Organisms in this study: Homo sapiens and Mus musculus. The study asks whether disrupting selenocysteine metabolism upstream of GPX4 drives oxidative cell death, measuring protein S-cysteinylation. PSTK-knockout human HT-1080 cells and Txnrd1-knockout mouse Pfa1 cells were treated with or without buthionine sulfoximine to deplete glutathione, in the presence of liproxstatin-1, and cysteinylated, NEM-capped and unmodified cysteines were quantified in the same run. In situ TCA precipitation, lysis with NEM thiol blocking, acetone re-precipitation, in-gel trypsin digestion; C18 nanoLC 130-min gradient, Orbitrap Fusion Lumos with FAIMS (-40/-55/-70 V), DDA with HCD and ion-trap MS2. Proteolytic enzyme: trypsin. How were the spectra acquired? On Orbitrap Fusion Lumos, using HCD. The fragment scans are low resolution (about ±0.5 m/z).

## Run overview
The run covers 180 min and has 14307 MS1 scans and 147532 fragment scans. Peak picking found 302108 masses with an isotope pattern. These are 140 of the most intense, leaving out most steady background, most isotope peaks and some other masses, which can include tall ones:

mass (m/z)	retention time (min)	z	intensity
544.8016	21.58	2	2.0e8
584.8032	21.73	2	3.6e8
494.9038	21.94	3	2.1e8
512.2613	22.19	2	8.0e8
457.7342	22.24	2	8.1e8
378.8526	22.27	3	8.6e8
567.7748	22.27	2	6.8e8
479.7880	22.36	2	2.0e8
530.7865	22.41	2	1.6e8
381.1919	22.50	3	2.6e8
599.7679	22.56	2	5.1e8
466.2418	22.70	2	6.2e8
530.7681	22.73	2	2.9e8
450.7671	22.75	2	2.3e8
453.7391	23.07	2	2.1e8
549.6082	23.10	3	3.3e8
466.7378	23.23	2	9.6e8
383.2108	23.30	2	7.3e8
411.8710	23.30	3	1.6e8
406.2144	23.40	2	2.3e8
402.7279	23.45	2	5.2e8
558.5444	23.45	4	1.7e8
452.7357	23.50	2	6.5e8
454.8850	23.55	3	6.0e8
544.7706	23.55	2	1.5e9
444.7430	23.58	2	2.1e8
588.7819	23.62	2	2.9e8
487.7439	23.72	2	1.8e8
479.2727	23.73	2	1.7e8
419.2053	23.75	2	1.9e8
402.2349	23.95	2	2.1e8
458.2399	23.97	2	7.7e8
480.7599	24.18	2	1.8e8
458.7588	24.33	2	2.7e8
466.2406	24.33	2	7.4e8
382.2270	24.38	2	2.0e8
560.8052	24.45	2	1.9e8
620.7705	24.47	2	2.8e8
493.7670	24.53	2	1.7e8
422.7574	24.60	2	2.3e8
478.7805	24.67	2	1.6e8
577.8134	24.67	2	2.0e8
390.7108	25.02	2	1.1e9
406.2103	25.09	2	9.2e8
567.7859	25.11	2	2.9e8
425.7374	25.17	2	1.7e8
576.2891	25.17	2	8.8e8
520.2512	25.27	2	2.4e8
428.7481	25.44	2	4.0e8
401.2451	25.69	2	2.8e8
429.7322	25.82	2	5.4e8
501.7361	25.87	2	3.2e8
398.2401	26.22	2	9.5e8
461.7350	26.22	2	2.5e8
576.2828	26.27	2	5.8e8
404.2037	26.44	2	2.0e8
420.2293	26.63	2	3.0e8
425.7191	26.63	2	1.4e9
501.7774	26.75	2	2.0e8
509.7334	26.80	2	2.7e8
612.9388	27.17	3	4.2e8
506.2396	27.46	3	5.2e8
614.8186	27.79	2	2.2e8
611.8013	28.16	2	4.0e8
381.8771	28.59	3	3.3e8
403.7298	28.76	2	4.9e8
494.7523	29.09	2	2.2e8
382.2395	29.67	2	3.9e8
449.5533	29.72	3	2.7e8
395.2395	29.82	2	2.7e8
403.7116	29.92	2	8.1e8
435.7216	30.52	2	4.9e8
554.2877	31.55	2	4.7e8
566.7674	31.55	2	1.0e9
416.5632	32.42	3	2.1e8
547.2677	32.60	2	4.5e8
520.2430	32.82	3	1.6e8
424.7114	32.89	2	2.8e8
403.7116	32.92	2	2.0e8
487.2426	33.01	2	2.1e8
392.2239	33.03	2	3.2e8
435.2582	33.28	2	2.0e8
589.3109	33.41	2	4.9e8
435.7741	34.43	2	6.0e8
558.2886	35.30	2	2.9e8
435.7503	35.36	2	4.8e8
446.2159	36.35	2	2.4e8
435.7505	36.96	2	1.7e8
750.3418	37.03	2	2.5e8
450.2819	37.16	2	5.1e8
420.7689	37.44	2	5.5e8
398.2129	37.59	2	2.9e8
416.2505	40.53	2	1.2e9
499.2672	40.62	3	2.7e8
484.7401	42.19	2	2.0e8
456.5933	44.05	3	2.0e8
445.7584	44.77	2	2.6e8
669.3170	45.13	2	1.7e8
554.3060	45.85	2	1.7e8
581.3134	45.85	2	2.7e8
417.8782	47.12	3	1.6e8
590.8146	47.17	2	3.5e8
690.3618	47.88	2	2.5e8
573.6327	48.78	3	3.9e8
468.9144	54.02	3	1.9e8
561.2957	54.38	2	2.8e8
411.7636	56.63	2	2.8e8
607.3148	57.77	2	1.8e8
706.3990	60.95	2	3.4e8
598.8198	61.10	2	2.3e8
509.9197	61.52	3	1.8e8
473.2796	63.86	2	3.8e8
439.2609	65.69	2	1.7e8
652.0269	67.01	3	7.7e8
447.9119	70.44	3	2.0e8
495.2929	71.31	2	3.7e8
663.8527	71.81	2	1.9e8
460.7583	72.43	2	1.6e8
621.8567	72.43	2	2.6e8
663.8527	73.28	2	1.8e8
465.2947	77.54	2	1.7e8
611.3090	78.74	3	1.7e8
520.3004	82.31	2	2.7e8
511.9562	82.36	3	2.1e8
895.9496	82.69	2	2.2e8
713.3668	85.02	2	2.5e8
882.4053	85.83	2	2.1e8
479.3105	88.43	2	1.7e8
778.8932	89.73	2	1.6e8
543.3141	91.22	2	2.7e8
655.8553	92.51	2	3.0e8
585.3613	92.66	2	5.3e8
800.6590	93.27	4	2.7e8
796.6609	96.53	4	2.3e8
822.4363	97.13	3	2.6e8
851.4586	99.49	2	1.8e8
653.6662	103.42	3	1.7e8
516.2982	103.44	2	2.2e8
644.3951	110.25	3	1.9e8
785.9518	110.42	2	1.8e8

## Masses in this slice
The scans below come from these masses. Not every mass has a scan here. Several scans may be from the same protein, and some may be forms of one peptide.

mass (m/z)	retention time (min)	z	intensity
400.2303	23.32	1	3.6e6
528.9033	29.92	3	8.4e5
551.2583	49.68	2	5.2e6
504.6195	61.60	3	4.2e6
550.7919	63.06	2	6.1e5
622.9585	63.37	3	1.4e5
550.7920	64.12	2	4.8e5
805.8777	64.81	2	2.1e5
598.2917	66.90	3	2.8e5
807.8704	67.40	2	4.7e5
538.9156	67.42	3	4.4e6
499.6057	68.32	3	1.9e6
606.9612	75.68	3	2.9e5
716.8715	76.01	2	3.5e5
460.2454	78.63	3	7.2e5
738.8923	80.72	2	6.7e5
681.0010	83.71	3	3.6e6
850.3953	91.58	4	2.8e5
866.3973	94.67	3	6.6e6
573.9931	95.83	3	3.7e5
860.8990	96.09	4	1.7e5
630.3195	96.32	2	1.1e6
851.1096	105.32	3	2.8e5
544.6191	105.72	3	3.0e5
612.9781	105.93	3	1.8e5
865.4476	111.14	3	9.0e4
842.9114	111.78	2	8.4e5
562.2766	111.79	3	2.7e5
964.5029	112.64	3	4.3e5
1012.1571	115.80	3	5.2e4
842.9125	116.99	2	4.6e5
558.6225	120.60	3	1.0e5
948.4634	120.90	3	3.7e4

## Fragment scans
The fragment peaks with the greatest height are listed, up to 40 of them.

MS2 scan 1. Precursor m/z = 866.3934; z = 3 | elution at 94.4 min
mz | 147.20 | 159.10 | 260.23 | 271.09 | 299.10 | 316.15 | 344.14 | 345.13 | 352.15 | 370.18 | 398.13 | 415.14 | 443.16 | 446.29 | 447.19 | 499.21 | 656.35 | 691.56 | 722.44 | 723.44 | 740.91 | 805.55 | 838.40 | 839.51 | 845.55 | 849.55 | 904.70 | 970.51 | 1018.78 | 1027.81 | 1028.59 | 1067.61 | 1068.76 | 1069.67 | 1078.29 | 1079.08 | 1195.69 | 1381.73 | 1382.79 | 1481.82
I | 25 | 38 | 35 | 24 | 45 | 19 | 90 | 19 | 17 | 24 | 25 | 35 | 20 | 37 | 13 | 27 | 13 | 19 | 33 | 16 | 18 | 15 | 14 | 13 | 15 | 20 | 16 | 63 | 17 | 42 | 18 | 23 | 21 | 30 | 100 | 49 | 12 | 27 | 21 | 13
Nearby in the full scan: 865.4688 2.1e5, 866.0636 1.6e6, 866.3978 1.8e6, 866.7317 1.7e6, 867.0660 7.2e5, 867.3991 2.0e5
Putative peptide: C(nem)DVTDNQSEVADKTEDYLWLK
Probability correct: 0.99
Close rivals: none
Source protein: Nuclear pore complex protein Nup93 (NUP93, Q8N1F7, Homo sapiens)
Marked peaks: [(147.20, "y1"), (159.10, "imm. W"), (260.23, "y2"), (316.15, "a2"), (344.14, "b2"), (415.14, "a3"), (443.16, "b3"), (446.29, "y3"), (447.19, "y3 M+1"), (691.56, "y11 2+"), (722.44, "y5"), (723.44, "y5 M+1"), (740.91, "y12 2+"), (805.55, "y13 2+"), (1027.81, "y17 2+"), (1067.61, "y8"), (1078.29, "y18 2+"), (1195.69, "y9"), (1381.73, "y11"), (1382.79, "y11 M+1")]

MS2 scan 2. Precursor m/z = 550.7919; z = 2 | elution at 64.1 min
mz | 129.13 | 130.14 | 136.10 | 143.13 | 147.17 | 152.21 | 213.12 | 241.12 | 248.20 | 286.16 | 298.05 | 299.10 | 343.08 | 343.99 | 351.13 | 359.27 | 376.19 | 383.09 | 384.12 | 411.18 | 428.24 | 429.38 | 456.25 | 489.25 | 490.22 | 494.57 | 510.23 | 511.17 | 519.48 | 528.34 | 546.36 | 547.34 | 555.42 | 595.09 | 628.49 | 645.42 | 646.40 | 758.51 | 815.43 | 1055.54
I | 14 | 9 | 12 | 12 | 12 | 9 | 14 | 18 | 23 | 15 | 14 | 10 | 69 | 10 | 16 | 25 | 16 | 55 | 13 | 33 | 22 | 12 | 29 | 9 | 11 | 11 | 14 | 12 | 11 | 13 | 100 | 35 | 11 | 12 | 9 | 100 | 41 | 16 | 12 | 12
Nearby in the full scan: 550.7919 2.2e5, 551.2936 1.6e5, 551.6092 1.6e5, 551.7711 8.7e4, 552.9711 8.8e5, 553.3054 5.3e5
Putative peptide: C(nem)GGIVGIQTK
Probability correct: 0.99
Close rivals: none
Source protein: Gasdermin-E (GSDME, O60443, Homo sapiens)
Marked peaks: [(129.13, "y1-H2O"), (147.17, "y1"), (248.20, "y2"), (286.16, "b2"), (343.08, "b3"), (359.27, "y3-NH3"), (376.19, "y3"), (428.24, "a4"), (456.25, "b4"), (489.25, "y4"), (528.34, "y5-H2O"), (546.36, "y5"), (547.34, "y5 M+1"), (555.42, "b5"), (645.42, "y6"), (646.40, "y6 M+1"), (758.51, "y7"), (815.43, "y8")]

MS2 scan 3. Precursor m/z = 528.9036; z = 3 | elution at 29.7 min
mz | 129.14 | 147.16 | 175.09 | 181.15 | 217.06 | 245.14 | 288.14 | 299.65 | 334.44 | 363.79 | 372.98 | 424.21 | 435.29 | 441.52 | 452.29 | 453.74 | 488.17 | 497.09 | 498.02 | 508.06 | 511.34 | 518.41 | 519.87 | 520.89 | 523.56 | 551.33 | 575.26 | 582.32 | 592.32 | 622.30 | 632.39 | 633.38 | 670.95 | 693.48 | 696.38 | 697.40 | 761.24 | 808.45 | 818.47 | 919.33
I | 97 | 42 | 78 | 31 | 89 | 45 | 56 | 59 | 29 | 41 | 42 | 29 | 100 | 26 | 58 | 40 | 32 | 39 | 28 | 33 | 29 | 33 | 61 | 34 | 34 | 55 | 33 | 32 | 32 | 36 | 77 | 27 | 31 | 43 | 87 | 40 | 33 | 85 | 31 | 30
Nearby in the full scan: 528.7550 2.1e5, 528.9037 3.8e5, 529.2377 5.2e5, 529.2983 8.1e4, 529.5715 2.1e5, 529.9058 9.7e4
Putative peptide: DEKDSQGENM(ox)FLR
Probability correct: 0.99
Close rivals: none
Source protein: Nuclear pore complex protein Nup93 (NUP93, Q8N1F7, Homo sapiens)
Marked peaks: [(175.09, "y1"), (217.06, "a2"), (288.14, "y2"), (435.29, "y3"), (441.52, "y7 2+ or y11-H2O 3+"), (488.17, "b4"), (575.26, "b5"), (582.32, "y4"), (670.95, "y11 2+"), (696.38, "y5"), (697.40, "y5 M+1")]

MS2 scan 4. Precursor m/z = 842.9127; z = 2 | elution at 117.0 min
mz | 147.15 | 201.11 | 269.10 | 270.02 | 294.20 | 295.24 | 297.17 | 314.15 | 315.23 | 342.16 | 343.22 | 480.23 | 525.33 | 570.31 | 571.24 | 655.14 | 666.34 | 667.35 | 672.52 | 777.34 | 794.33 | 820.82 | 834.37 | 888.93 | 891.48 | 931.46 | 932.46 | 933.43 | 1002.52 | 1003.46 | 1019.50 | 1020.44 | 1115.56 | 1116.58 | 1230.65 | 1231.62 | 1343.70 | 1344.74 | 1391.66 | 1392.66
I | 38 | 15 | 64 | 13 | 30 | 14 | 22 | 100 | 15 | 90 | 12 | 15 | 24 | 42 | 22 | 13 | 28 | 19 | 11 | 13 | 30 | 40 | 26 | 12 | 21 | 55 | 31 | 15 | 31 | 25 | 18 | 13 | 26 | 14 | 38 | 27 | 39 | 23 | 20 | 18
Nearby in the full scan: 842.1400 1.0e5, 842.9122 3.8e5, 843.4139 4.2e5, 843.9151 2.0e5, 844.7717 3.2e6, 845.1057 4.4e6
Putative peptide: C(nem)ILDLAHQWGEFK
Probability correct: 0.99
Close rivals: none
Source protein: Branched-chain-amino-acid aminotransferase, cytosolic (BCAT1, P54687, Homo sapiens)
Marked peaks: [(147.15, "y1"), (201.11, "a1"), (294.20, "y2"), (314.15, "a2"), (342.16, "b2"), (480.23, "y4"), (570.31, "b4"), (666.34, "y5"), (672.52, "y11 2+"), (777.34, "y6-NH3"), (794.33, "y6"), (891.48, "b7"), (931.46, "y7"), (932.46, "y7 M+1"), (1002.52, "y8"), (1003.46, "y8 M+1"), (1019.50, "b8"), (1020.44, "b8 M+1"), (1115.56, "y9"), (1116.58, "y9 M+1"), (1230.65, "y10"), (1231.62, "y10 M+1"), (1343.70, "y11"), (1344.74, "y11 M+1"), (1391.66, "b11"), (1392.66, "b11 M+1")]

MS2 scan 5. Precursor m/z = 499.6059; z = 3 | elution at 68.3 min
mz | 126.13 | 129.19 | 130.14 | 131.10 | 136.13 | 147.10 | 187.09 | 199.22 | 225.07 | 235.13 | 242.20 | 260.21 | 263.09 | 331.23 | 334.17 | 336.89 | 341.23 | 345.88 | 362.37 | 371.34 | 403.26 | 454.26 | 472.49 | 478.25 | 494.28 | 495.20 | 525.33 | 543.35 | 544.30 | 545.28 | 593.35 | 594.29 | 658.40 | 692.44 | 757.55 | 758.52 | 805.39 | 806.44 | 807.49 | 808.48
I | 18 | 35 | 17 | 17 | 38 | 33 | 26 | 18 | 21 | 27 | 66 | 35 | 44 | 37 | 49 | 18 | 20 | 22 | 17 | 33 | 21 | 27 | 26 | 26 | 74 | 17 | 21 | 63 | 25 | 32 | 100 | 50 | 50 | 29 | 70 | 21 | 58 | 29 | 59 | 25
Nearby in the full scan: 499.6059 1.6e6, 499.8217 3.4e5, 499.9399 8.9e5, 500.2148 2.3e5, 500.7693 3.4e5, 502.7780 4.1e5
Putative peptide: (ac)-KTVTAM(ox)DVVYALK
Probability correct: 0.80
Close rivals: anything else (confidence 0.20)
Source protein: Histone H4 (H4C1, P62805, Homo sapiens), if the peptide is right
Marked peaks: [(129.19, "y1-H2O"), (136.13, "imm. Y"), (147.10, "y1"), (242.20, "y2-H2O"), (260.21, "y2"), (331.23, "y3"), (336.89, "b6-H2O 2+"), (345.88, "b6 2+"), (371.34, "b3"), (403.26, "b7 2+"), (454.26, "b4-H2O"), (494.28, "y4"), (495.20, "y4 M+1"), (525.33, "b5-H2O"), (543.35, "b5"), (544.30, "b5 M+1"), (593.35, "y5"), (594.29, "y5 M+1"), (692.44, "y6"), (805.39, "b7"), (806.44, "b7 M+1"), (807.49, "y7"), (808.48, "y7 M+1")]

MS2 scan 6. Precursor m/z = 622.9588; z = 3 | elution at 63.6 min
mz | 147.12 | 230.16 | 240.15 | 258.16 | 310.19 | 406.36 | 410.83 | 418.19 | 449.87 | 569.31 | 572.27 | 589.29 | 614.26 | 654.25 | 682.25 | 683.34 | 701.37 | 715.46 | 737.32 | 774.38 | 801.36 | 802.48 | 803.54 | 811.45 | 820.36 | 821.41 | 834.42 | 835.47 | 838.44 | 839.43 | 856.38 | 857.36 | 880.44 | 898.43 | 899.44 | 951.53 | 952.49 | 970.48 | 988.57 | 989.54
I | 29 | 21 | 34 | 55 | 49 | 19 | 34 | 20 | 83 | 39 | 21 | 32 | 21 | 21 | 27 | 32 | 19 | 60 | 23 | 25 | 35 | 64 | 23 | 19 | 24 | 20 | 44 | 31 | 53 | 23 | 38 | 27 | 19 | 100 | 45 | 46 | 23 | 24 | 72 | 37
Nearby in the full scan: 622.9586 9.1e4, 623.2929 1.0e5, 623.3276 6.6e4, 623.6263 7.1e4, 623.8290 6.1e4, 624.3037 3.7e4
Putative peptide: (ac)-M(ox)LEHLSSLPTQM(ox)DYK
Probability correct: 0.99
Close rivals: none
Source protein: Signal peptidase complex subunit 1 (SPCS1, Q9Y6A9, Homo sapiens)
Marked peaks: [(147.12, "y1"), (310.19, "y2"), (449.87, "y7 2+"), (569.31, "b4"), (572.27, "y4"), (654.25, "a5"), (682.25, "b5"), (801.36, "y6"), (856.38, "b7"), (880.44, "y7-H2O"), (898.43, "y7"), (899.44, "y7 M+1")]

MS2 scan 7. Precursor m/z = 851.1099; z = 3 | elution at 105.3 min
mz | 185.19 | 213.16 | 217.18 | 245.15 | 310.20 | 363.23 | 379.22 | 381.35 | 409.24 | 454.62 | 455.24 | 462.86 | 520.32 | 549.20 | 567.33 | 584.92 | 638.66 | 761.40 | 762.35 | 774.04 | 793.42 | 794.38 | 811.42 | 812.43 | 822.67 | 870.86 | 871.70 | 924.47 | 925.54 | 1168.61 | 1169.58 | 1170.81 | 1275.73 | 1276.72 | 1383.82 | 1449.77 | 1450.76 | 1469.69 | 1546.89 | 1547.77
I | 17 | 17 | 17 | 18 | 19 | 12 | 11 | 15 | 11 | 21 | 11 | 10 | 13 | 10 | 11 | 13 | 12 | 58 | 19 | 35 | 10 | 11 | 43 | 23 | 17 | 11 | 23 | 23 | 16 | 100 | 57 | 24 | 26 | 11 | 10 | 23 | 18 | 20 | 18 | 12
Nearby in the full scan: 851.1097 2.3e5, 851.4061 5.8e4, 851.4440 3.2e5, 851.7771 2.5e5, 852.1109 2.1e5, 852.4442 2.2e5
Putative peptide: QSHTLPFPPPPALPFYPASAYPR
Probability correct: 0.90
Close rivals: none
Source protein: Constitutive coactivator of PPAR-gamma-like protein 1 (FAM120A, Q9NZB2, Homo sapiens)
Marked peaks: [(381.35, "y7 2+"), (454.62, "b8 2+"), (462.86, "y8 2+"), (549.20, "b5-H2O"), (567.33, "b5"), (584.92, "y10 2+"), (761.40, "y7"), (762.35, "y7 M+1"), (774.04, "y14 2+"), (793.42, "b7-H2O"), (794.38, "b7-NH3"), (811.42, "b7"), (812.43, "b7 M+1"), (822.67, "y15 2+"), (870.86, "y16 2+"), (924.47, "y8"), (925.54, "y8 M+1"), (1168.61, "y10"), (1169.58, "y10 M+1"), (1383.82, "b13"), (1449.77, "y13"), (1450.76, "y13 M+1"), (1546.89, "y14"), (1547.77, "y14 M+1")]

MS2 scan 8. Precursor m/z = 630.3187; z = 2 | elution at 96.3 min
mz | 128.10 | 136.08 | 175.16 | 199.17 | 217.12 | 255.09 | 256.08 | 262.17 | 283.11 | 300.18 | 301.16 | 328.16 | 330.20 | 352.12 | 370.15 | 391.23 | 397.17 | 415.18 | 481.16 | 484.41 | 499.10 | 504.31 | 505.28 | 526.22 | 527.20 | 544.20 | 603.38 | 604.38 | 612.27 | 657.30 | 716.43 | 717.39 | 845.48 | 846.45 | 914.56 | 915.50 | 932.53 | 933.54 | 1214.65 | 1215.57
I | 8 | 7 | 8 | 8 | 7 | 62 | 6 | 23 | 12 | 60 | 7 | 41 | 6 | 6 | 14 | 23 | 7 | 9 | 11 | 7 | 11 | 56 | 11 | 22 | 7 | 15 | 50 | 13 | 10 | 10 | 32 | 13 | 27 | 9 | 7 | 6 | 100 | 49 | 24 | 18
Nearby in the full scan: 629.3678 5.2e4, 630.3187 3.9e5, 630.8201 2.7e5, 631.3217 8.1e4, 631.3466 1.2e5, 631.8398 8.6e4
Putative peptide: C(nem)VSELVIESR
Probability correct: 0.99
Close rivals: none
Source protein: Nuclear pore complex protein Nup93 (NUP93, Q8N1F7, Homo sapiens)
Marked peaks: [(175.16, "y1"), (262.17, "y2"), (300.18, "a2"), (328.16, "b2"), (391.23, "y3"), (397.17, "b3-H2O"), (415.18, "b3"), (504.31, "y4"), (505.28, "y4 M+1"), (526.22, "b4-H2O"), (544.20, "b4"), (603.38, "y5"), (604.38, "y5 M+1"), (657.30, "b5"), (716.43, "y6"), (717.39, "y6 M+1"), (845.48, "y7"), (846.45, "y7 M+1"), (914.56, "y8-H2O"), (932.53, "y8"), (933.54, "y8 M+1")]

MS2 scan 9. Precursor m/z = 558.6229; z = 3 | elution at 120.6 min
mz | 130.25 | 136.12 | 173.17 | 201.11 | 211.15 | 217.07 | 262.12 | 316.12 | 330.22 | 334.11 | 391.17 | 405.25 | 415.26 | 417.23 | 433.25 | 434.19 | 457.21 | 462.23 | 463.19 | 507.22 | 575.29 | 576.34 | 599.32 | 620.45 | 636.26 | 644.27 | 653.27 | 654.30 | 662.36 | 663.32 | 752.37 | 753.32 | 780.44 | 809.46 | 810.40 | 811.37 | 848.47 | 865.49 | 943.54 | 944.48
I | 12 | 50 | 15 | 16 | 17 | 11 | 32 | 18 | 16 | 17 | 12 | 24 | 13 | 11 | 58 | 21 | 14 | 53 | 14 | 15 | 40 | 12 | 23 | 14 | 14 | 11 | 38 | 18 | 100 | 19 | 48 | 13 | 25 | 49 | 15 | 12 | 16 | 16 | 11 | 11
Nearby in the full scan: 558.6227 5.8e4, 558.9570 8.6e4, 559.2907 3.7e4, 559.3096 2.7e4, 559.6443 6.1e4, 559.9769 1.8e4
Putative peptide: (ac)-QYVYGVLFSLAESR
Probability correct: 0.85
Close rivals: anything else (confidence 0.15)
Source protein: Constitutive coactivator of PPAR-gamma-like protein 1 (FAM120A, Q9NZB2, Homo sapiens)
Marked peaks: [(136.12, "imm. Y"), (262.12, "y2"), (316.12, "b2-H2O"), (334.11, "b2"), (391.17, "y3"), (405.25, "a3 or y7 2+"), (415.26, "b3-H2O"), (433.25, "b3 or b7 2+"), (462.23, "y4"), (463.19, "y4 M+1"), (507.22, "b8 2+"), (575.29, "y5"), (576.34, "y5 M+1"), (636.26, "b5-NH3"), (644.27, "y6-H2O"), (653.27, "b5"), (654.30, "b5 M+1"), (662.36, "y6"), (663.32, "y6 M+1"), (752.37, "b6 or y13 2+"), (809.46, "y7"), (810.40, "y7 M+1"), (865.49, "b7")]

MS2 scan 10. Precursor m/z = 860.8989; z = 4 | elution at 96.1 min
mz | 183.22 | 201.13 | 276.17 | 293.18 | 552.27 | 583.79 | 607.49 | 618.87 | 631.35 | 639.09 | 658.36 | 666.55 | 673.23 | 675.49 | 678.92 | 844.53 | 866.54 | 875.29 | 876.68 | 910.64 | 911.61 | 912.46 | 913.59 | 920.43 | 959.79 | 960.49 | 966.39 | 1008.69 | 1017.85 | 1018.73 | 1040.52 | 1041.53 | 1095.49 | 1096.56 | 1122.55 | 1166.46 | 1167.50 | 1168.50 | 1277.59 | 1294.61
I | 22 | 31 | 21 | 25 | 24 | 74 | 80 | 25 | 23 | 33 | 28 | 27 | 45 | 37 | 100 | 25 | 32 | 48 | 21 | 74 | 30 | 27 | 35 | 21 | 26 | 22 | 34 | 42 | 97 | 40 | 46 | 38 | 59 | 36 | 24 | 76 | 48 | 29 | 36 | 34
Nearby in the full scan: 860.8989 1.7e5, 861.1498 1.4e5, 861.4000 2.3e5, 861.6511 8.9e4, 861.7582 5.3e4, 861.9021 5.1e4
Putative peptide: (ac)-HIDIHPENTHILDGNAVDLQAEC(nem)DAFEEK
Probability correct: 0.30
Close rivals: anything else (confidence 0.70)
Source protein: Glucosamine-6-phosphate deaminase 1 (GNPDA1, P46926, Homo sapiens), if the peptide is right
Marked peaks: [(276.17, "y2"), (293.18, "b2"), (552.27, "y4"), (583.79, "b15 3+ or y9 2+"), (607.49, "b16 3+"), (618.87, "b10 2+"), (658.36, "b5"), (666.55, "b11-H2O 2+"), (675.49, "b11 2+"), (678.92, "b18 3+"), (875.29, "b15 2+"), (910.64, "b16 2+"), (959.79, "b17 2+"), (966.39, "y7"), (1008.69, "b18-H2O 2+"), (1017.85, "b18 2+"), (1095.49, "y8"), (1096.56, "y8 M+1"), (1166.46, "y9"), (1167.50, "y9 M+1"), (1294.61, "y10")]

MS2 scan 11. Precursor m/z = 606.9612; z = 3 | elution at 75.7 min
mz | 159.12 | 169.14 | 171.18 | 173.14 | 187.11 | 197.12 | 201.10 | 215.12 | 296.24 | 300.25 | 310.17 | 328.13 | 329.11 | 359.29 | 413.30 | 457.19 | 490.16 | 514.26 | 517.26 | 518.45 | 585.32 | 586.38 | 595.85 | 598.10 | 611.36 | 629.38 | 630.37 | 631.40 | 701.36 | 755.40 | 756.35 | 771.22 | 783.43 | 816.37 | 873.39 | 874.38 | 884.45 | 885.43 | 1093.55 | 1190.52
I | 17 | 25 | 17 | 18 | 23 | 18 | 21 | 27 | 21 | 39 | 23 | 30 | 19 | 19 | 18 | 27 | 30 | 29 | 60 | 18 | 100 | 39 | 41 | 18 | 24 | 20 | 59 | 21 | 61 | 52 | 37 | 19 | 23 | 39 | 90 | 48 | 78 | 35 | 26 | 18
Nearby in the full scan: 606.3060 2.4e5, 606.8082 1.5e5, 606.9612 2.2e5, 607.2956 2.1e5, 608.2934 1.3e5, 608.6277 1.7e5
Putative peptide: LTVVDTPGYGDAINC(nem)R
Probability correct: 0.99
Close rivals: none
Source protein: Septin-2 (SEPTIN2, Q15019, Homo sapiens)
Marked peaks: [(187.11, "a2"), (197.12, "b2-H2O"), (215.12, "b2"), (296.24, "b3-H2O"), (413.30, "b4"), (517.26, "y3"), (518.45, "y3 M+1"), (595.85, "y10 2+"), (611.36, "b6-H2O"), (629.38, "b6"), (630.37, "y4"), (631.40, "y4 M+1"), (701.36, "y5"), (783.43, "b8"), (816.37, "y6"), (873.39, "y7"), (874.38, "y7 M+1"), (1093.55, "y9"), (1190.52, "y10")]

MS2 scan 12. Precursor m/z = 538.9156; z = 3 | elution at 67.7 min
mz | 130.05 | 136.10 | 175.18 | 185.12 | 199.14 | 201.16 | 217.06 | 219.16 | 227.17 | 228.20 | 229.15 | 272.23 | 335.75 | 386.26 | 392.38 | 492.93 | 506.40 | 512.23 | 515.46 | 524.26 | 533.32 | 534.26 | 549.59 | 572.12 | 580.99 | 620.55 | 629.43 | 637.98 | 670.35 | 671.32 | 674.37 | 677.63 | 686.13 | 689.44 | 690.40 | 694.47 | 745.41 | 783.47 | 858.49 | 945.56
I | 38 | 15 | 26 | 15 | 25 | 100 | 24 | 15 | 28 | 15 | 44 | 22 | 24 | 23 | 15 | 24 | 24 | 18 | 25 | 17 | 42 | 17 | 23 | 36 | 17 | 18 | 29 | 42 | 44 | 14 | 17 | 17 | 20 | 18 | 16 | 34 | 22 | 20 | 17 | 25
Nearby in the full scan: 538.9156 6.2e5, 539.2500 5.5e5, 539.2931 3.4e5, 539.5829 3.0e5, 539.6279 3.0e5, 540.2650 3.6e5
Putative peptide: (ac)-KSAGSMC(nem)ITQFM(ox)K
Probability correct: 0.90
Close rivals: none
Source protein: Chromatin assembly factor 1 subunit A (CHAF1A, Q13111, Homo sapiens)
Marked peaks: [(130.05, "b2 2+ or y1-NH3"), (335.75, "y5 2+"), (386.26, "b4"), (392.38, "y6 2+"), (506.40, "y7 2+"), (533.32, "p-H2O 3+"), (572.12, "y8 2+"), (670.35, "y5"), (671.32, "y5 M+1"), (783.47, "y6"), (945.56, "b8")]

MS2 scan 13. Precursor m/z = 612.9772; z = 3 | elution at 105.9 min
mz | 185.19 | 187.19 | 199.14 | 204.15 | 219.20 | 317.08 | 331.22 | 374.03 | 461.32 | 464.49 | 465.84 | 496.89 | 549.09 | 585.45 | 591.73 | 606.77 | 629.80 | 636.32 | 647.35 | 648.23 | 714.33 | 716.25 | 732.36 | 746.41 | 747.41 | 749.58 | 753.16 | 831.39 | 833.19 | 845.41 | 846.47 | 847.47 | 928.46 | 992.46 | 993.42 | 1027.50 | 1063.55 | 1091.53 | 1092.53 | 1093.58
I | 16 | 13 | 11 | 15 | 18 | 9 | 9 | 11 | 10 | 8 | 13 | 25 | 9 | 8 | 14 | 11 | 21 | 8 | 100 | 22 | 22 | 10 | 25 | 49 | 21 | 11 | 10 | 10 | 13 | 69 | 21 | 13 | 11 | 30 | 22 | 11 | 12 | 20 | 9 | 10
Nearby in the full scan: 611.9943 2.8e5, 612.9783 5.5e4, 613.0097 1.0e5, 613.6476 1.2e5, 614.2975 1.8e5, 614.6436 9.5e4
Putative peptide: KGFEFTLM(ox)VVGESGLGK, carrying a sodium ion in place of a proton (+21.982 Da) at an undetermined site
Probability correct: 0.90
Close rivals: none
Source protein: Septin-2 (SEPTIN2, Q15019, Homo sapiens)
Marked peaks: [(204.15, "y2"), (317.08, "y3"), (374.03, "y8 2+"), (461.32, "y5"), (496.89, "y10 2+ or b8 2+"), (647.35, "y7"), (648.23, "y7 M+1"), (714.33, "b6-H2O"), (732.36, "b6 or b13 2+"), (746.41, "y8"), (747.41, "y8 M+1"), (753.16, "y14 2+"), (845.41, "b7 or y9"), (992.46, "b8 or y10"), (1091.53, "b9"), (1092.53, "b9 M+1")]

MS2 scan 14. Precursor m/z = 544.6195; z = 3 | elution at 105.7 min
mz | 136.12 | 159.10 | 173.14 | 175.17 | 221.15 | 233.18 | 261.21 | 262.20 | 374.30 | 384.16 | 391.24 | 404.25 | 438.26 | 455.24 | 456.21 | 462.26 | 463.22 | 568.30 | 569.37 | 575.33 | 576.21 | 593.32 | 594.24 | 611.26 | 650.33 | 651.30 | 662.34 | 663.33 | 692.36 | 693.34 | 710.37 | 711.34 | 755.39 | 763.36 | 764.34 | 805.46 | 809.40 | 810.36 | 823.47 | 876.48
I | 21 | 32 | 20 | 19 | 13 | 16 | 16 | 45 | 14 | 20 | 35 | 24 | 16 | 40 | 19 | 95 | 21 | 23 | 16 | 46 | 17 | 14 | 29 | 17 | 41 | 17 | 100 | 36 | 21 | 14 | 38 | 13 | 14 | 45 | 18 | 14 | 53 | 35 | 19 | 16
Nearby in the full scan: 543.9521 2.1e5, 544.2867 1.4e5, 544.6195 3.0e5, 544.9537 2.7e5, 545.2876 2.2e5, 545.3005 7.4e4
Relative to scan 9, the neutral mass is about 42.01 Da lighter. The peaks in common include that scan's y2, y4, y5, y6 and y7. Moved by the same mass: that scan's b5 to 611.26, b7 to 823.47.
Putative peptide: QYVYGVLFSLAESR
Probability correct: 0.99
Close rivals: none
Source protein: Constitutive coactivator of PPAR-gamma-like protein 1 (FAM120A, Q9NZB2, Homo sapiens)
Marked peaks: [(136.12, "imm. Y"), (175.17, "y1"), (262.20, "y2"), (374.30, "b3-NH3 or y3-NH3"), (391.24, "y3 or b3"), (462.26, "y4"), (463.22, "y4 M+1"), (575.33, "y5"), (576.21, "y5 M+1"), (593.32, "b5-H2O"), (594.24, "b5-NH3"), (611.26, "b5"), (662.34, "y6"), (663.33, "y6 M+1"), (692.36, "b6-H2O"), (710.37, "b6"), (711.34, "b6 M+1"), (805.46, "b7-H2O"), (809.40, "y7"), (810.36, "y7 M+1"), (823.47, "b7")]

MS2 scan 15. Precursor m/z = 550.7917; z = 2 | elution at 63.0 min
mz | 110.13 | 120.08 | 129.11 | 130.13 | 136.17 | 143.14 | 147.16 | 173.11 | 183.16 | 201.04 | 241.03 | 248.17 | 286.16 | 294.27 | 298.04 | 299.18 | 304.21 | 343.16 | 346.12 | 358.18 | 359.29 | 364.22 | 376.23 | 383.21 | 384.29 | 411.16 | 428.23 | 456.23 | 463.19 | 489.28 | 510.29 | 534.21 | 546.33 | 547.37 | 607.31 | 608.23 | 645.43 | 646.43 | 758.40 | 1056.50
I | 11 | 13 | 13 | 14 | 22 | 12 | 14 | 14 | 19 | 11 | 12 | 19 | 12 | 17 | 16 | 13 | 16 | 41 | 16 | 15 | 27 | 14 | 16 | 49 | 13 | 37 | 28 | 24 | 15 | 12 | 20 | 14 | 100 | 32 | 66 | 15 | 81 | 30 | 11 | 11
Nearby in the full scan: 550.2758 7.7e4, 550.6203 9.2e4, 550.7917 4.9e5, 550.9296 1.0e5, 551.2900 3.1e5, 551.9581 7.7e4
The same precursor as scan 2. Shared peaks include that scan's b4, y1, y2, y3, y4, y5, y6 and y7.
Putative peptide: C(nem)GGIVGIQTK
Probability correct: 0.99
Close rivals: none
Source protein: Gasdermin-E (GSDME, O60443, Homo sapiens)
Marked peaks: [(129.11, "y1-H2O"), (130.13, "y1-NH3"), (147.16, "y1"), (201.04, "a1"), (248.17, "y2"), (286.16, "b2"), (343.16, "b3"), (358.18, "y3-H2O"), (359.29, "y3-NH3"), (376.23, "y3"), (428.23, "a4"), (456.23, "b4"), (489.28, "y4"), (546.33, "y5"), (547.37, "y5 M+1"), (645.43, "y6"), (646.43, "y6 M+1"), (758.40, "y7")]

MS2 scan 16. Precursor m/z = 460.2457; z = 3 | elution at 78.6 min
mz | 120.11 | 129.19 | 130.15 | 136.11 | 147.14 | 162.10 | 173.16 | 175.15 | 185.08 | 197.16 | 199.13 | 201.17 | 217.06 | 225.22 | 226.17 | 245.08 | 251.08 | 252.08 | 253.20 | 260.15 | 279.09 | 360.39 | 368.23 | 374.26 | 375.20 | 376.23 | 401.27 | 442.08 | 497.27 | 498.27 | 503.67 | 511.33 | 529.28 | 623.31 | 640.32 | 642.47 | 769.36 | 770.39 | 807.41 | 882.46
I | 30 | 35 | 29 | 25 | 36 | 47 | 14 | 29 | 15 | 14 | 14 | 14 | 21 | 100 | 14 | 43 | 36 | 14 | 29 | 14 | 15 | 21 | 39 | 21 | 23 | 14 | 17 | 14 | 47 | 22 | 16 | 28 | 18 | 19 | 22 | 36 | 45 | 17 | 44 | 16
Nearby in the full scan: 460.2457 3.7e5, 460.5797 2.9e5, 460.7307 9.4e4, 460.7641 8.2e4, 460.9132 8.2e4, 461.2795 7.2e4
Putative peptide: (+26)-ILDEIEEHNIK
Probability correct: 0.90
Close rivals: none
Source protein: Septin-2 (SEPTIN2, Q15019, Homo sapiens)
Marked peaks: [(129.19, "y1-H2O"), (147.14, "y1"), (225.22, "a2"), (253.20, "b2"), (260.15, "y2"), (368.23, "b3"), (374.26, "y3"), (442.08, "y7 2+"), (497.27, "b4"), (503.67, "b8 2+"), (511.33, "y4"), (623.31, "y5-NH3"), (640.32, "y5"), (769.36, "y6"), (770.39, "y6 M+1"), (882.46, "y7")]

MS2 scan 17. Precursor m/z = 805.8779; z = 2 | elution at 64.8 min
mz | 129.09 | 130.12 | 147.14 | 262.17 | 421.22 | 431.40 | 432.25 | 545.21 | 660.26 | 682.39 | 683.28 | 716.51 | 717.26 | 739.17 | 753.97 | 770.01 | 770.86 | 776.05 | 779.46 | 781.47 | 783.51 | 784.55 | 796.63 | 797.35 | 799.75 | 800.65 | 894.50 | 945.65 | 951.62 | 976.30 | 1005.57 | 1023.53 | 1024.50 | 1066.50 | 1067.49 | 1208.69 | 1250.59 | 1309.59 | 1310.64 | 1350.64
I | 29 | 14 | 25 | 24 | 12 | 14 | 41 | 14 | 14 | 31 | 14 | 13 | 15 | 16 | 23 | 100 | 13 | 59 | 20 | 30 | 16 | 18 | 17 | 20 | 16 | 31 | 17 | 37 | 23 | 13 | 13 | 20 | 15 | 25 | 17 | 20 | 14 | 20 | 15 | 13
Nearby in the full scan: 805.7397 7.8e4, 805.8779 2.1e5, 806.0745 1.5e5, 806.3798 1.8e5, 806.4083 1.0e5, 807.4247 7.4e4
Putative peptide: C(nem)SDNDGIVHIAVDK
Probability correct: 0.99
Close rivals: none
Source protein: Inner nuclear membrane protein Man1 (LEMD3, Q9Y2U8, Homo sapiens)
Marked peaks: [(129.09, "y1-H2O"), (147.14, "y1"), (262.17, "y2"), (432.25, "y4"), (545.21, "b4"), (660.26, "b5"), (682.39, "y6"), (683.28, "y6 M+1"), (717.26, "b6"), (781.47, "y7"), (894.50, "y8"), (951.62, "y9"), (1066.50, "b9 or y10"), (1250.59, "b11")]

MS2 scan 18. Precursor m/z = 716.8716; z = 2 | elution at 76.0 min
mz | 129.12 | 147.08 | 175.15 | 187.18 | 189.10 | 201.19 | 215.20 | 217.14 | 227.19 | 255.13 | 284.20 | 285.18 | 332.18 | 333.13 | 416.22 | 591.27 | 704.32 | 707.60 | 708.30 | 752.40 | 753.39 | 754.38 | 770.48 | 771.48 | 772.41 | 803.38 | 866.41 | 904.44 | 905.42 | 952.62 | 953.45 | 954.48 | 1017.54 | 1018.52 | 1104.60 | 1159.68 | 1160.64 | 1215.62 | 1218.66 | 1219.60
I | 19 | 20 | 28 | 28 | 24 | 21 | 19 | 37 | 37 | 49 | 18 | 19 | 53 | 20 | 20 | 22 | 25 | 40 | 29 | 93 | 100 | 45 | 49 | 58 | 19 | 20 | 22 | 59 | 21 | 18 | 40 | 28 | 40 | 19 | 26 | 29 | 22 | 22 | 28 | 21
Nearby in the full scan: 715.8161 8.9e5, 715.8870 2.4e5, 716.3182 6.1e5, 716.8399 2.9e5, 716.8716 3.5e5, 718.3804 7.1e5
Putative peptide: ITNSLTVLC(nem)SEK
Probability correct: 0.99
Close rivals: none
Source protein: Eukaryotic translation initiation factor 3 subunit J (EIF3J, O75822, Homo sapiens) (or a close relative)
Marked peaks: [(129.12, "y1-H2O"), (147.08, "y1"), (187.18, "a2"), (215.20, "b2"), (416.22, "b4"), (591.27, "y4"), (704.32, "y5"), (707.60, "p-H2O 2+"), (803.38, "y6"), (904.44, "y7"), (905.42, "y7 M+1"), (1017.54, "y8"), (1018.52, "y8 M+1"), (1104.60, "y9"), (1218.66, "y10"), (1219.60, "y10 M+1")]

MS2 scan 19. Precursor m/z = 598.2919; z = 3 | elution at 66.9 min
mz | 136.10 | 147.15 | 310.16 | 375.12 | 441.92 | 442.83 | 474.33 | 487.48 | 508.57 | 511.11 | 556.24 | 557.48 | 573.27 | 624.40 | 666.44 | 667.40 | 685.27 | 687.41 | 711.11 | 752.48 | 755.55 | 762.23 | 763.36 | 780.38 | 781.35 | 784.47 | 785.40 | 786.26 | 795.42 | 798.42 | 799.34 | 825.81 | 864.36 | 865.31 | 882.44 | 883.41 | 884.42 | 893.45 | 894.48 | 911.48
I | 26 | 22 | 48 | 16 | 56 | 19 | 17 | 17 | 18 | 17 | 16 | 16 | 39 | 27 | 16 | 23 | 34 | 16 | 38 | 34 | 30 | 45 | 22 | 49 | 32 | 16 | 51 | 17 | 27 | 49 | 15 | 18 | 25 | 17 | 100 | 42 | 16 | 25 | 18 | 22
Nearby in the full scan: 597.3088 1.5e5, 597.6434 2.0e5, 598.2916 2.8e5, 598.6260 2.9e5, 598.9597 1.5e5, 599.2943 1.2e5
Putative peptide: MLEHLSSLPTQMDYK
Probability correct: 0.99
Close rivals: none
Source protein: Signal peptidase complex subunit 1 (SPCS1, Q9Y6A9, Homo sapiens)
Marked peaks: [(136.10, "imm. Y"), (147.15, "y1"), (310.16, "y2"), (441.92, "y7 2+"), (474.33, "y12 3+"), (556.24, "y4"), (624.40, "b5"), (667.40, "y5-NH3"), (685.27, "b12 2+"), (780.38, "b7-H2O"), (785.40, "y6"), (786.26, "y6 M+1"), (798.42, "b7"), (799.34, "b7 M+1"), (882.44, "y7"), (883.41, "y7 M+1"), (893.45, "b8-H2O"), (894.48, "b8-H2O M+1"), (911.48, "b8")]

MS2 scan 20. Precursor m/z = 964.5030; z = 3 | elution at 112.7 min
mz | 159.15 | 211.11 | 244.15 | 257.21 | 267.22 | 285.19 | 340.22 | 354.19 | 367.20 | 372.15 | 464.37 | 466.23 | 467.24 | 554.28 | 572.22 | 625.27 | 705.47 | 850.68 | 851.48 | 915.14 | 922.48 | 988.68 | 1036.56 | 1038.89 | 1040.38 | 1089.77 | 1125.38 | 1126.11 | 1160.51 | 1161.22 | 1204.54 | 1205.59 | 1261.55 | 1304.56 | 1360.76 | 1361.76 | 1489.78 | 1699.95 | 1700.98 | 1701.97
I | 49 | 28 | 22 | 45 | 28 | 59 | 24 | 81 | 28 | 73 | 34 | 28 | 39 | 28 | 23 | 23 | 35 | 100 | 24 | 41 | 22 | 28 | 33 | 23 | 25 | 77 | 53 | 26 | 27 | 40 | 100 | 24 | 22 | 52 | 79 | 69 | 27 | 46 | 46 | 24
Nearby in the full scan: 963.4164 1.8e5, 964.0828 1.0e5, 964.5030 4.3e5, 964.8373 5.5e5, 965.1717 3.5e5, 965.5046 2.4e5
Putative peptide: (ac)-LESLSAATTFEPLEPVKDTDIQGFLK
Probability correct: 0.80
Close rivals: anything else (confidence 0.20)
Source protein: Nuclear pore complex protein Nup93 (NUP93, Q8N1F7, Homo sapiens), if the peptide is right
Marked peaks: [(257.21, "a2"), (267.22, "b2-H2O"), (285.19, "b2"), (354.19, "b3-H2O"), (372.15, "b3"), (464.37, "y4"), (467.24, "b4-H2O"), (554.28, "b5-H2O"), (572.22, "b5"), (625.27, "b6-H2O"), (705.47, "y6"), (850.68, "y15 2+"), (915.14, "y16 2+"), (988.68, "y17 2+"), (1036.56, "y9"), (1038.89, "y18 2+"), (1089.77, "y19 2+"), (1125.38, "y20 2+"), (1160.51, "y21 2+"), (1204.54, "y22 2+"), (1304.56, "y24 2+"), (1360.76, "y12"), (1361.76, "y12 M+1"), (1489.78, "y13"), (1699.95, "y15"), (1700.98, "y15 M+1")]

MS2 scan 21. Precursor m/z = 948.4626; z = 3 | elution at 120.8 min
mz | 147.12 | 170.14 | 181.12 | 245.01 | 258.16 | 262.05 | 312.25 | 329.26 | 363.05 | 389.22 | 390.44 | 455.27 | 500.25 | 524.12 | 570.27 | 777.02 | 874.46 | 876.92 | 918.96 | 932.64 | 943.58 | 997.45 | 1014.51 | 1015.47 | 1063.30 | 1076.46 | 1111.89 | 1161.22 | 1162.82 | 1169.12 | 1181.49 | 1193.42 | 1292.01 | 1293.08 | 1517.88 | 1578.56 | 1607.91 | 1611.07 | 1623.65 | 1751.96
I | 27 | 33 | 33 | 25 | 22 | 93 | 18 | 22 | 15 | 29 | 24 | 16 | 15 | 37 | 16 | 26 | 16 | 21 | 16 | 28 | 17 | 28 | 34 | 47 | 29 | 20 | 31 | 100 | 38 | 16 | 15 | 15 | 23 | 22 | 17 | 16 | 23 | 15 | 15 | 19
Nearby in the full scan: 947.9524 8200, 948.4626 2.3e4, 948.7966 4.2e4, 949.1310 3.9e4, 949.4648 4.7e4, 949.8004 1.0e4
Putative peptide: NM(ox)FDPVMEIGDQWHLAIQEAILEK
Probability correct: 0.90
Close rivals: none
Source protein: Inner nuclear membrane protein Man1 (LEMD3, Q9Y2U8, Homo sapiens)
Marked peaks: [(147.12, "y1"), (245.01, "b2-NH3"), (258.16, "y2-H2O"), (262.05, "b2"), (389.22, "y3"), (524.12, "b4"), (932.64, "y16 2+"), (943.58, "y8"), (997.45, "y17 2+ or y9-NH3"), (1014.51, "y9"), (1076.46, "b9-NH3"), (1111.89, "y19 2+"), (1292.01, "y22 2+")]

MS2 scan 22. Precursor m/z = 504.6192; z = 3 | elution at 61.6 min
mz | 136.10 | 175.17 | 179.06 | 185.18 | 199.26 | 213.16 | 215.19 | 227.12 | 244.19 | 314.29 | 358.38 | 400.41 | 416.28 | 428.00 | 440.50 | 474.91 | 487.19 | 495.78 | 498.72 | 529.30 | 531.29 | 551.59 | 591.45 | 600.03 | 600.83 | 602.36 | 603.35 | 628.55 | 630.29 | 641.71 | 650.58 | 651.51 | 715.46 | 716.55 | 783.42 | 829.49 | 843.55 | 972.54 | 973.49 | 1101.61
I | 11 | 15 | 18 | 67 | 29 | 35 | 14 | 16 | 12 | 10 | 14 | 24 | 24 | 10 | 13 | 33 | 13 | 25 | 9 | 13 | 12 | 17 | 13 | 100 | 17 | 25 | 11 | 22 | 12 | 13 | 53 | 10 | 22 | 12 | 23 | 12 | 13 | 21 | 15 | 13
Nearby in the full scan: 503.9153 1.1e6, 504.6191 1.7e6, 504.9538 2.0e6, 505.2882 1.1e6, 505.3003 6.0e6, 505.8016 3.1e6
Putative peptide: VLTPEEQLADKLR
Probability correct: 0.99
Close rivals: none
Source protein: Eukaryotic translation initiation factor 3 subunit J (EIF3J, O75822, Homo sapiens) (or a close relative)
Marked peaks: [(175.17, "y1"), (185.18, "a2"), (213.16, "b2"), (314.29, "b3"), (358.38, "y6 2+"), (400.41, "y10 3+"), (416.28, "y3"), (487.19, "y8 2+"), (498.72, "p-H2O 3+"), (531.29, "y4"), (551.59, "y9 2+"), (600.03, "y10 2+"), (602.36, "y5"), (603.35, "y5 M+1"), (650.58, "y11 2+"), (715.46, "y6"), (716.55, "y6 M+1"), (843.55, "y7"), (972.54, "y8"), (973.49, "y8 M+1"), (1101.61, "y9")]

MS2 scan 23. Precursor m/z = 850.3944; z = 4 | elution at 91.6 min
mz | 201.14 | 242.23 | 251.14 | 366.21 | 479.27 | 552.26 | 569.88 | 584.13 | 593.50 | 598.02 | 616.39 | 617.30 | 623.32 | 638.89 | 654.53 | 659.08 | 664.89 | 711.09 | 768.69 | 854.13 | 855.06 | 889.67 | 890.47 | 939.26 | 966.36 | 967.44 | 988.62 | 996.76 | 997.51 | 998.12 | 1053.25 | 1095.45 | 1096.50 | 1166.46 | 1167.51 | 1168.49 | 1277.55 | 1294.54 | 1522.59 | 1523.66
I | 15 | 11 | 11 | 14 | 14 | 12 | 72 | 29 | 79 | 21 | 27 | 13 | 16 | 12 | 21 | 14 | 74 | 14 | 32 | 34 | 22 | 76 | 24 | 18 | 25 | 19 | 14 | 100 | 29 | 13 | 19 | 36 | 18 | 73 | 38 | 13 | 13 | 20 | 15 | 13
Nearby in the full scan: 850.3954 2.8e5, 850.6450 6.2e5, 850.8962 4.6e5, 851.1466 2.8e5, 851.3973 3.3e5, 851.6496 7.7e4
Putative peptide: HIDIHPENTHILDGNAVDLQAEC(nem)DAFEEK
Probability correct: 0.99
Close rivals: none
Source protein: Glucosamine-6-phosphate deaminase 1 (GNPDA1, P46926, Homo sapiens)
Marked peaks: [(251.14, "b2"), (366.21, "b3"), (479.27, "b4"), (552.26, "y4"), (569.88, "b15 3+"), (593.50, "b16 3+"), (598.02, "b10 2+"), (616.39, "b5"), (617.30, "b5 M+1"), (623.32, "y5"), (654.53, "b11 2+"), (664.89, "b18 3+"), (711.09, "b12 2+"), (768.69, "b13 2+ or b21 3+"), (854.13, "b15 2+"), (889.67, "b16 2+"), (939.26, "b17 2+"), (966.36, "y7"), (967.44, "y7 M+1"), (996.76, "b18 2+"), (1053.25, "b19 2+"), (1095.45, "y8"), (1096.50, "y8 M+1"), (1166.46, "y9"), (1167.51, "y9 M+1"), (1277.55, "y10-NH3"), (1294.54, "y10"), (1522.59, "y12"), (1523.66, "y12 M+1")]

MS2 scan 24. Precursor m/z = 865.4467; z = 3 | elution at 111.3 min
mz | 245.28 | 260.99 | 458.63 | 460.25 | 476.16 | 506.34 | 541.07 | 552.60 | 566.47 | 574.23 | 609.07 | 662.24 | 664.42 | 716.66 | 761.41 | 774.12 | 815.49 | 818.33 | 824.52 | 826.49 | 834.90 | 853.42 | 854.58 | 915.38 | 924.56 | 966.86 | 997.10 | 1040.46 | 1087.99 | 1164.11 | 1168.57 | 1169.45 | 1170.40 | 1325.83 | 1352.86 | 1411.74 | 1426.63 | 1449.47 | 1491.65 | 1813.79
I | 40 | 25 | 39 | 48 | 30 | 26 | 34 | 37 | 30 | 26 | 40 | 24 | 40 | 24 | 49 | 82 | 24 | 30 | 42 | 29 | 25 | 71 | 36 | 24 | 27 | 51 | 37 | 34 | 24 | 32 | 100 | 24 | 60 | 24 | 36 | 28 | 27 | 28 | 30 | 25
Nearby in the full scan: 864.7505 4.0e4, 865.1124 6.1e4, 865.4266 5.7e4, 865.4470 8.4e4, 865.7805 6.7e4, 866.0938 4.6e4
Putative peptide: (carb)-QSHTLPFPPPPALPFYPASAYPR
Probability correct: 0.35
Close rivals: anything else (confidence 0.65)
Source protein: Constitutive coactivator of PPAR-gamma-like protein 1 (FAM120A, Q9NZB2, Homo sapiens), if the peptide is right
Marked peaks: [(476.16, "b8 2+"), (506.34, "y4"), (664.42, "y6"), (716.66, "y13-H2O 2+"), (761.41, "y7"), (774.12, "y14 2+"), (826.49, "a7"), (924.56, "y8"), (1168.57, "y10"), (1169.45, "y10 M+1"), (1352.86, "y12"), (1426.63, "b13")]

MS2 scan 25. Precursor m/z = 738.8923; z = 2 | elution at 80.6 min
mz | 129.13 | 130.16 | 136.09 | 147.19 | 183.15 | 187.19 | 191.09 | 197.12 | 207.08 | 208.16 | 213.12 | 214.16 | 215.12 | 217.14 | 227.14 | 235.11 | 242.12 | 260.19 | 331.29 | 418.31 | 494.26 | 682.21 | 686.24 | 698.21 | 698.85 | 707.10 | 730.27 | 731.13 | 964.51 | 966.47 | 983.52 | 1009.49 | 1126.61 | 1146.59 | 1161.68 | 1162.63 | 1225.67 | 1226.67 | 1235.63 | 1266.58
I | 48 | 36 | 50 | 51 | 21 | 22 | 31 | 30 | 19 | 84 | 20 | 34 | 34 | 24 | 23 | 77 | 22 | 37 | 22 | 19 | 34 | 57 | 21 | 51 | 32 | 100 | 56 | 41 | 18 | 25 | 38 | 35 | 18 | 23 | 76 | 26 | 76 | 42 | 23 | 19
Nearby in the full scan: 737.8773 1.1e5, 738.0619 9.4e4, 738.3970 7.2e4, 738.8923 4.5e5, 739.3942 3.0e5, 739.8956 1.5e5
Putative peptide: no confident match

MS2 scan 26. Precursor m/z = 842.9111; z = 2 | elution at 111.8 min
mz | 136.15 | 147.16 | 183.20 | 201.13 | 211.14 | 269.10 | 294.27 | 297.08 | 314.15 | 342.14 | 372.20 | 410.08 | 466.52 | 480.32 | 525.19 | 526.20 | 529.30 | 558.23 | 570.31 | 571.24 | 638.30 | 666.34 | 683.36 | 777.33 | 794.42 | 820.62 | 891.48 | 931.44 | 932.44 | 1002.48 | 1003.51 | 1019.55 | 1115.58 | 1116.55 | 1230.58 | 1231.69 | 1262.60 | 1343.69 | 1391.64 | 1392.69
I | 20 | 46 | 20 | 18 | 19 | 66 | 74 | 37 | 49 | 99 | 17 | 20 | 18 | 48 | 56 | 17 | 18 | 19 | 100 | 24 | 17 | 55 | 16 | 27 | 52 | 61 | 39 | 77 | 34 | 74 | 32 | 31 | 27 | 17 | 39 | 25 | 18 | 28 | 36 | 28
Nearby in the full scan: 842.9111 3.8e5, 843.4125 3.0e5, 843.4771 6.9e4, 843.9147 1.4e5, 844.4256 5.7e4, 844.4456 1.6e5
Same precursor as scan 4, but 5 min earlier. Shared peaks include that scan's y4, y5, y6, y7, y8, y9, y10 and y11.
Putative peptide: C(nem)ILDLAHQWGEFK
Probability correct: 0.99
Close rivals: none
Source protein: Branched-chain-amino-acid aminotransferase, cytosolic (BCAT1, P54687, Homo sapiens)
Marked peaks: [(147.16, "y1"), (201.13, "a1"), (294.27, "y2"), (314.15, "a2"), (342.14, "b2"), (466.52, "y7 2+"), (480.32, "y4"), (558.23, "y9 2+"), (570.31, "b4"), (571.24, "b4 M+1"), (666.34, "y5"), (683.36, "b5"), (777.33, "y6-NH3"), (794.42, "y6"), (891.48, "b7"), (931.44, "y7"), (932.44, "y7 M+1"), (1002.48, "y8"), (1003.51, "y8 M+1"), (1019.55, "b8"), (1115.58, "y9"), (1116.55, "y9 M+1"), (1230.58, "y10"), (1231.69, "y10 M+1"), (1262.60, "b10"), (1343.69, "y11"), (1391.64, "b11"), (1392.69, "b11 M+1")]

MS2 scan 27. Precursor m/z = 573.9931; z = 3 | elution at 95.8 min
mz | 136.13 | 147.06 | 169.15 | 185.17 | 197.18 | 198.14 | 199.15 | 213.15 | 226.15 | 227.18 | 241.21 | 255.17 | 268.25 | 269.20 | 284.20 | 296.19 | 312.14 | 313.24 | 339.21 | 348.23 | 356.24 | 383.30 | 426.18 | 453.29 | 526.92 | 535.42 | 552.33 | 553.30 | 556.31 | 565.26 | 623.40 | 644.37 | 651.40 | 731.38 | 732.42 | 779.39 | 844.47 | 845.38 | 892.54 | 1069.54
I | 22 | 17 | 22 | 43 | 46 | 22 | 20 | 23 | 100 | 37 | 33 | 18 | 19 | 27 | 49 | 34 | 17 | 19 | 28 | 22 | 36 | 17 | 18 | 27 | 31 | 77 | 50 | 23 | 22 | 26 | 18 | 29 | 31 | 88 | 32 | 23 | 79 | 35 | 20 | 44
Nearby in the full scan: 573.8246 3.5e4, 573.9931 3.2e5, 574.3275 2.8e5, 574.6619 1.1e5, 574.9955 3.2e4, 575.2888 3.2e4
Putative peptide: (ac)-LLSPVVPQISAPQSNK
Probability correct: 0.85
Close rivals: anything else (confidence 0.15)
Source protein: Nuclear pore complex protein Nup93 (NUP93, Q8N1F7, Homo sapiens)
Marked peaks: [(147.06, "y1"), (241.21, "a2"), (269.20, "b2"), (339.21, "b3-NH3"), (348.23, "y3"), (356.24, "b3"), (453.29, "b4"), (535.42, "y10 2+"), (552.33, "b5"), (553.30, "b5 M+1"), (556.31, "y5-NH3"), (565.26, "b11-H2O 2+"), (644.37, "y6"), (651.40, "b6"), (731.38, "y7"), (732.42, "y7 M+1"), (844.47, "y8"), (845.38, "y8 M+1"), (1069.54, "y10")]

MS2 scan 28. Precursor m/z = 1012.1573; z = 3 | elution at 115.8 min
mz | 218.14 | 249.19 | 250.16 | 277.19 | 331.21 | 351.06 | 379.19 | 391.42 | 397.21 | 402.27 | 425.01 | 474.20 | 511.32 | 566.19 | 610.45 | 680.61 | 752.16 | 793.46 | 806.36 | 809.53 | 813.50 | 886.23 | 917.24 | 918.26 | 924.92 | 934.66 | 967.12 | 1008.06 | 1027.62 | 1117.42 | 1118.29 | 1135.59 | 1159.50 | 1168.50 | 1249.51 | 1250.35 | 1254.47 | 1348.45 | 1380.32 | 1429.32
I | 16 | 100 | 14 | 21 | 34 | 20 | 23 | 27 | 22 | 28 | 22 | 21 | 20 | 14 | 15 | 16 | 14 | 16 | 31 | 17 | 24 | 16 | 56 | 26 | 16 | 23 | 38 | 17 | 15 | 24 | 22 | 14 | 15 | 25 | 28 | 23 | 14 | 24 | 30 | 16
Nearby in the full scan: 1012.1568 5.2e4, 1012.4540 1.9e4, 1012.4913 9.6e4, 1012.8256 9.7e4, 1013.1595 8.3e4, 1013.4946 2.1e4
Putative peptide: LYGGFYTDWVSGGQWNHM(ox)LGYLAALAK
Probability correct: 0.90
Close rivals: none
Source protein: Constitutive coactivator of PPAR-gamma-like protein 1 (FAM120A, Q9NZB2, Homo sapiens)
Marked peaks: [(218.14, "y2"), (249.19, "a2"), (277.19, "b2"), (331.21, "y3"), (391.42, "b4"), (402.27, "y4"), (806.36, "y8"), (917.24, "y17 2+ or b8"), (1117.42, "y20 2+"), (1249.51, "y22 2+")]

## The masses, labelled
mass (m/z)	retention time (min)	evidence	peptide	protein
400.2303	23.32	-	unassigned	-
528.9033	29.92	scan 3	DEKDSQGENM(ox)FLR	NUP93
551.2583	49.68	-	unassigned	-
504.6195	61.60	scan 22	VLTPEEQLADKLR	EIF3J (or a close relative)
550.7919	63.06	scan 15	C(nem)GGIVGIQTK	GSDME
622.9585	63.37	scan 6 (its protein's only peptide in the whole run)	(ac)-M(ox)LEHLSSLPTQM(ox)DYK	SPCS1 (rests on one peptide)
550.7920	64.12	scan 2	C(nem)GGIVGIQTK	GSDME
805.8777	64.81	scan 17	C(nem)SDNDGIVHIAVDK	LEMD3
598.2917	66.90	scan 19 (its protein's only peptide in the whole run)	MLEHLSSLPTQMDYK	SPCS1 (rests on one peptide)
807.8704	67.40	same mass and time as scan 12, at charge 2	(ac)-KSAGSMC(nem)ITQFM(ox)K	CHAF1A
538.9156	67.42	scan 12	(ac)-KSAGSMC(nem)ITQFM(ox)K	CHAF1A
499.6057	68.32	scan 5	(ac)-KTVTAM(ox)DVVYALK (uncertain)	H4C1, if the peptide is right
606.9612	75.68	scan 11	LTVVDTPGYGDAINC(nem)R	SEPTIN2
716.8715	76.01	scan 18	ITNSLTVLC(nem)SEK	EIF3J (or a close relative)
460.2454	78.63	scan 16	(+26)-ILDEIEEHNIK	SEPTIN2
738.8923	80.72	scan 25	unassigned	-
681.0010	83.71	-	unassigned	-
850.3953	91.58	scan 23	HIDIHPENTHILDGNAVDLQAEC(nem)DAFEEK	GNPDA1
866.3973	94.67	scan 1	C(nem)DVTDNQSEVADKTEDYLWLK	NUP93
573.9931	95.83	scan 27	(ac)-LLSPVVPQISAPQSNK	NUP93
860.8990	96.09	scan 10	(ac)-HIDIHPENTHILDGNAVDLQAEC(nem)DAFEEK (only a guess)	GNPDA1, if the peptide is right
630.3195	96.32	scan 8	C(nem)VSELVIESR	NUP93
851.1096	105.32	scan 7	QSHTLPFPPPPALPFYPASAYPR	FAM120A
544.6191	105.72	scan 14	QYVYGVLFSLAESR	FAM120A
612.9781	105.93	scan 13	KGFEFTLM(ox)VVGESGLGK with a sodium ion in place of a proton (+21.982 Da); the site is not settled	SEPTIN2
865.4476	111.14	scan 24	(carb)-QSHTLPFPPPPALPFYPASAYPR (only a guess)	FAM120A, if the peptide is right
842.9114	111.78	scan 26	C(nem)ILDLAHQWGEFK	BCAT1
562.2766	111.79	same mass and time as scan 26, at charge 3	C(nem)ILDLAHQWGEFK	BCAT1
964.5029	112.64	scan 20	(ac)-LESLSAATTFEPLEPVKDTDIQGFLK (uncertain)	NUP93, if the peptide is right
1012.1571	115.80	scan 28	LYGGFYTDWVSGGQWNHM(ox)LGYLAALAK	FAM120A
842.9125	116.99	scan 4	C(nem)ILDLAHQWGEFK	BCAT1
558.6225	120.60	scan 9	(ac)-QYVYGVLFSLAESR	FAM120A
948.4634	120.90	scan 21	NM(ox)FDPVMEIGDQWHLAIQEAILEK	LEMD3

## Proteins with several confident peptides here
- Scans 1, 3, 8 and 27: 4 peptides of Nuclear pore complex protein Nup93 (NUP93, Q8N1F7, Homo sapiens). These scans cover residues 397-417, 556-578 and 645-660 of its 819 residues. Scan 20 may belong here too.
- Scans 7, 9, 14 and 28: 3 peptides of Constitutive coactivator of PPAR-gamma-like protein 1 (FAM120A, Q9NZB2, Homo sapiens). These scans cover residues 57-83, 607-620 and 851-873 of its 1118 residues. Scan 24 may belong here too.
- Scans 11, 13 and 16: 3 peptides of Septin-2 (SEPTIN2, Q15019, Homo sapiens). These scans cover residues 34-50, 97-112 and 199-209 of its 361 residues.
- Scans 17 and 21: 2 peptides of Inner nuclear membrane protein Man1 (LEMD3, Q9Y2U8, Homo sapiens). These scans cover residues 790-827 of its 911 residues.
- Scans 18 and 22: 2 peptides of Eukaryotic translation initiation factor 3 subunit J (EIF3J, O75822, Homo sapiens). These scans cover residues 107-119 and 199-210 of its 258 residues. Each could also come from a close relative.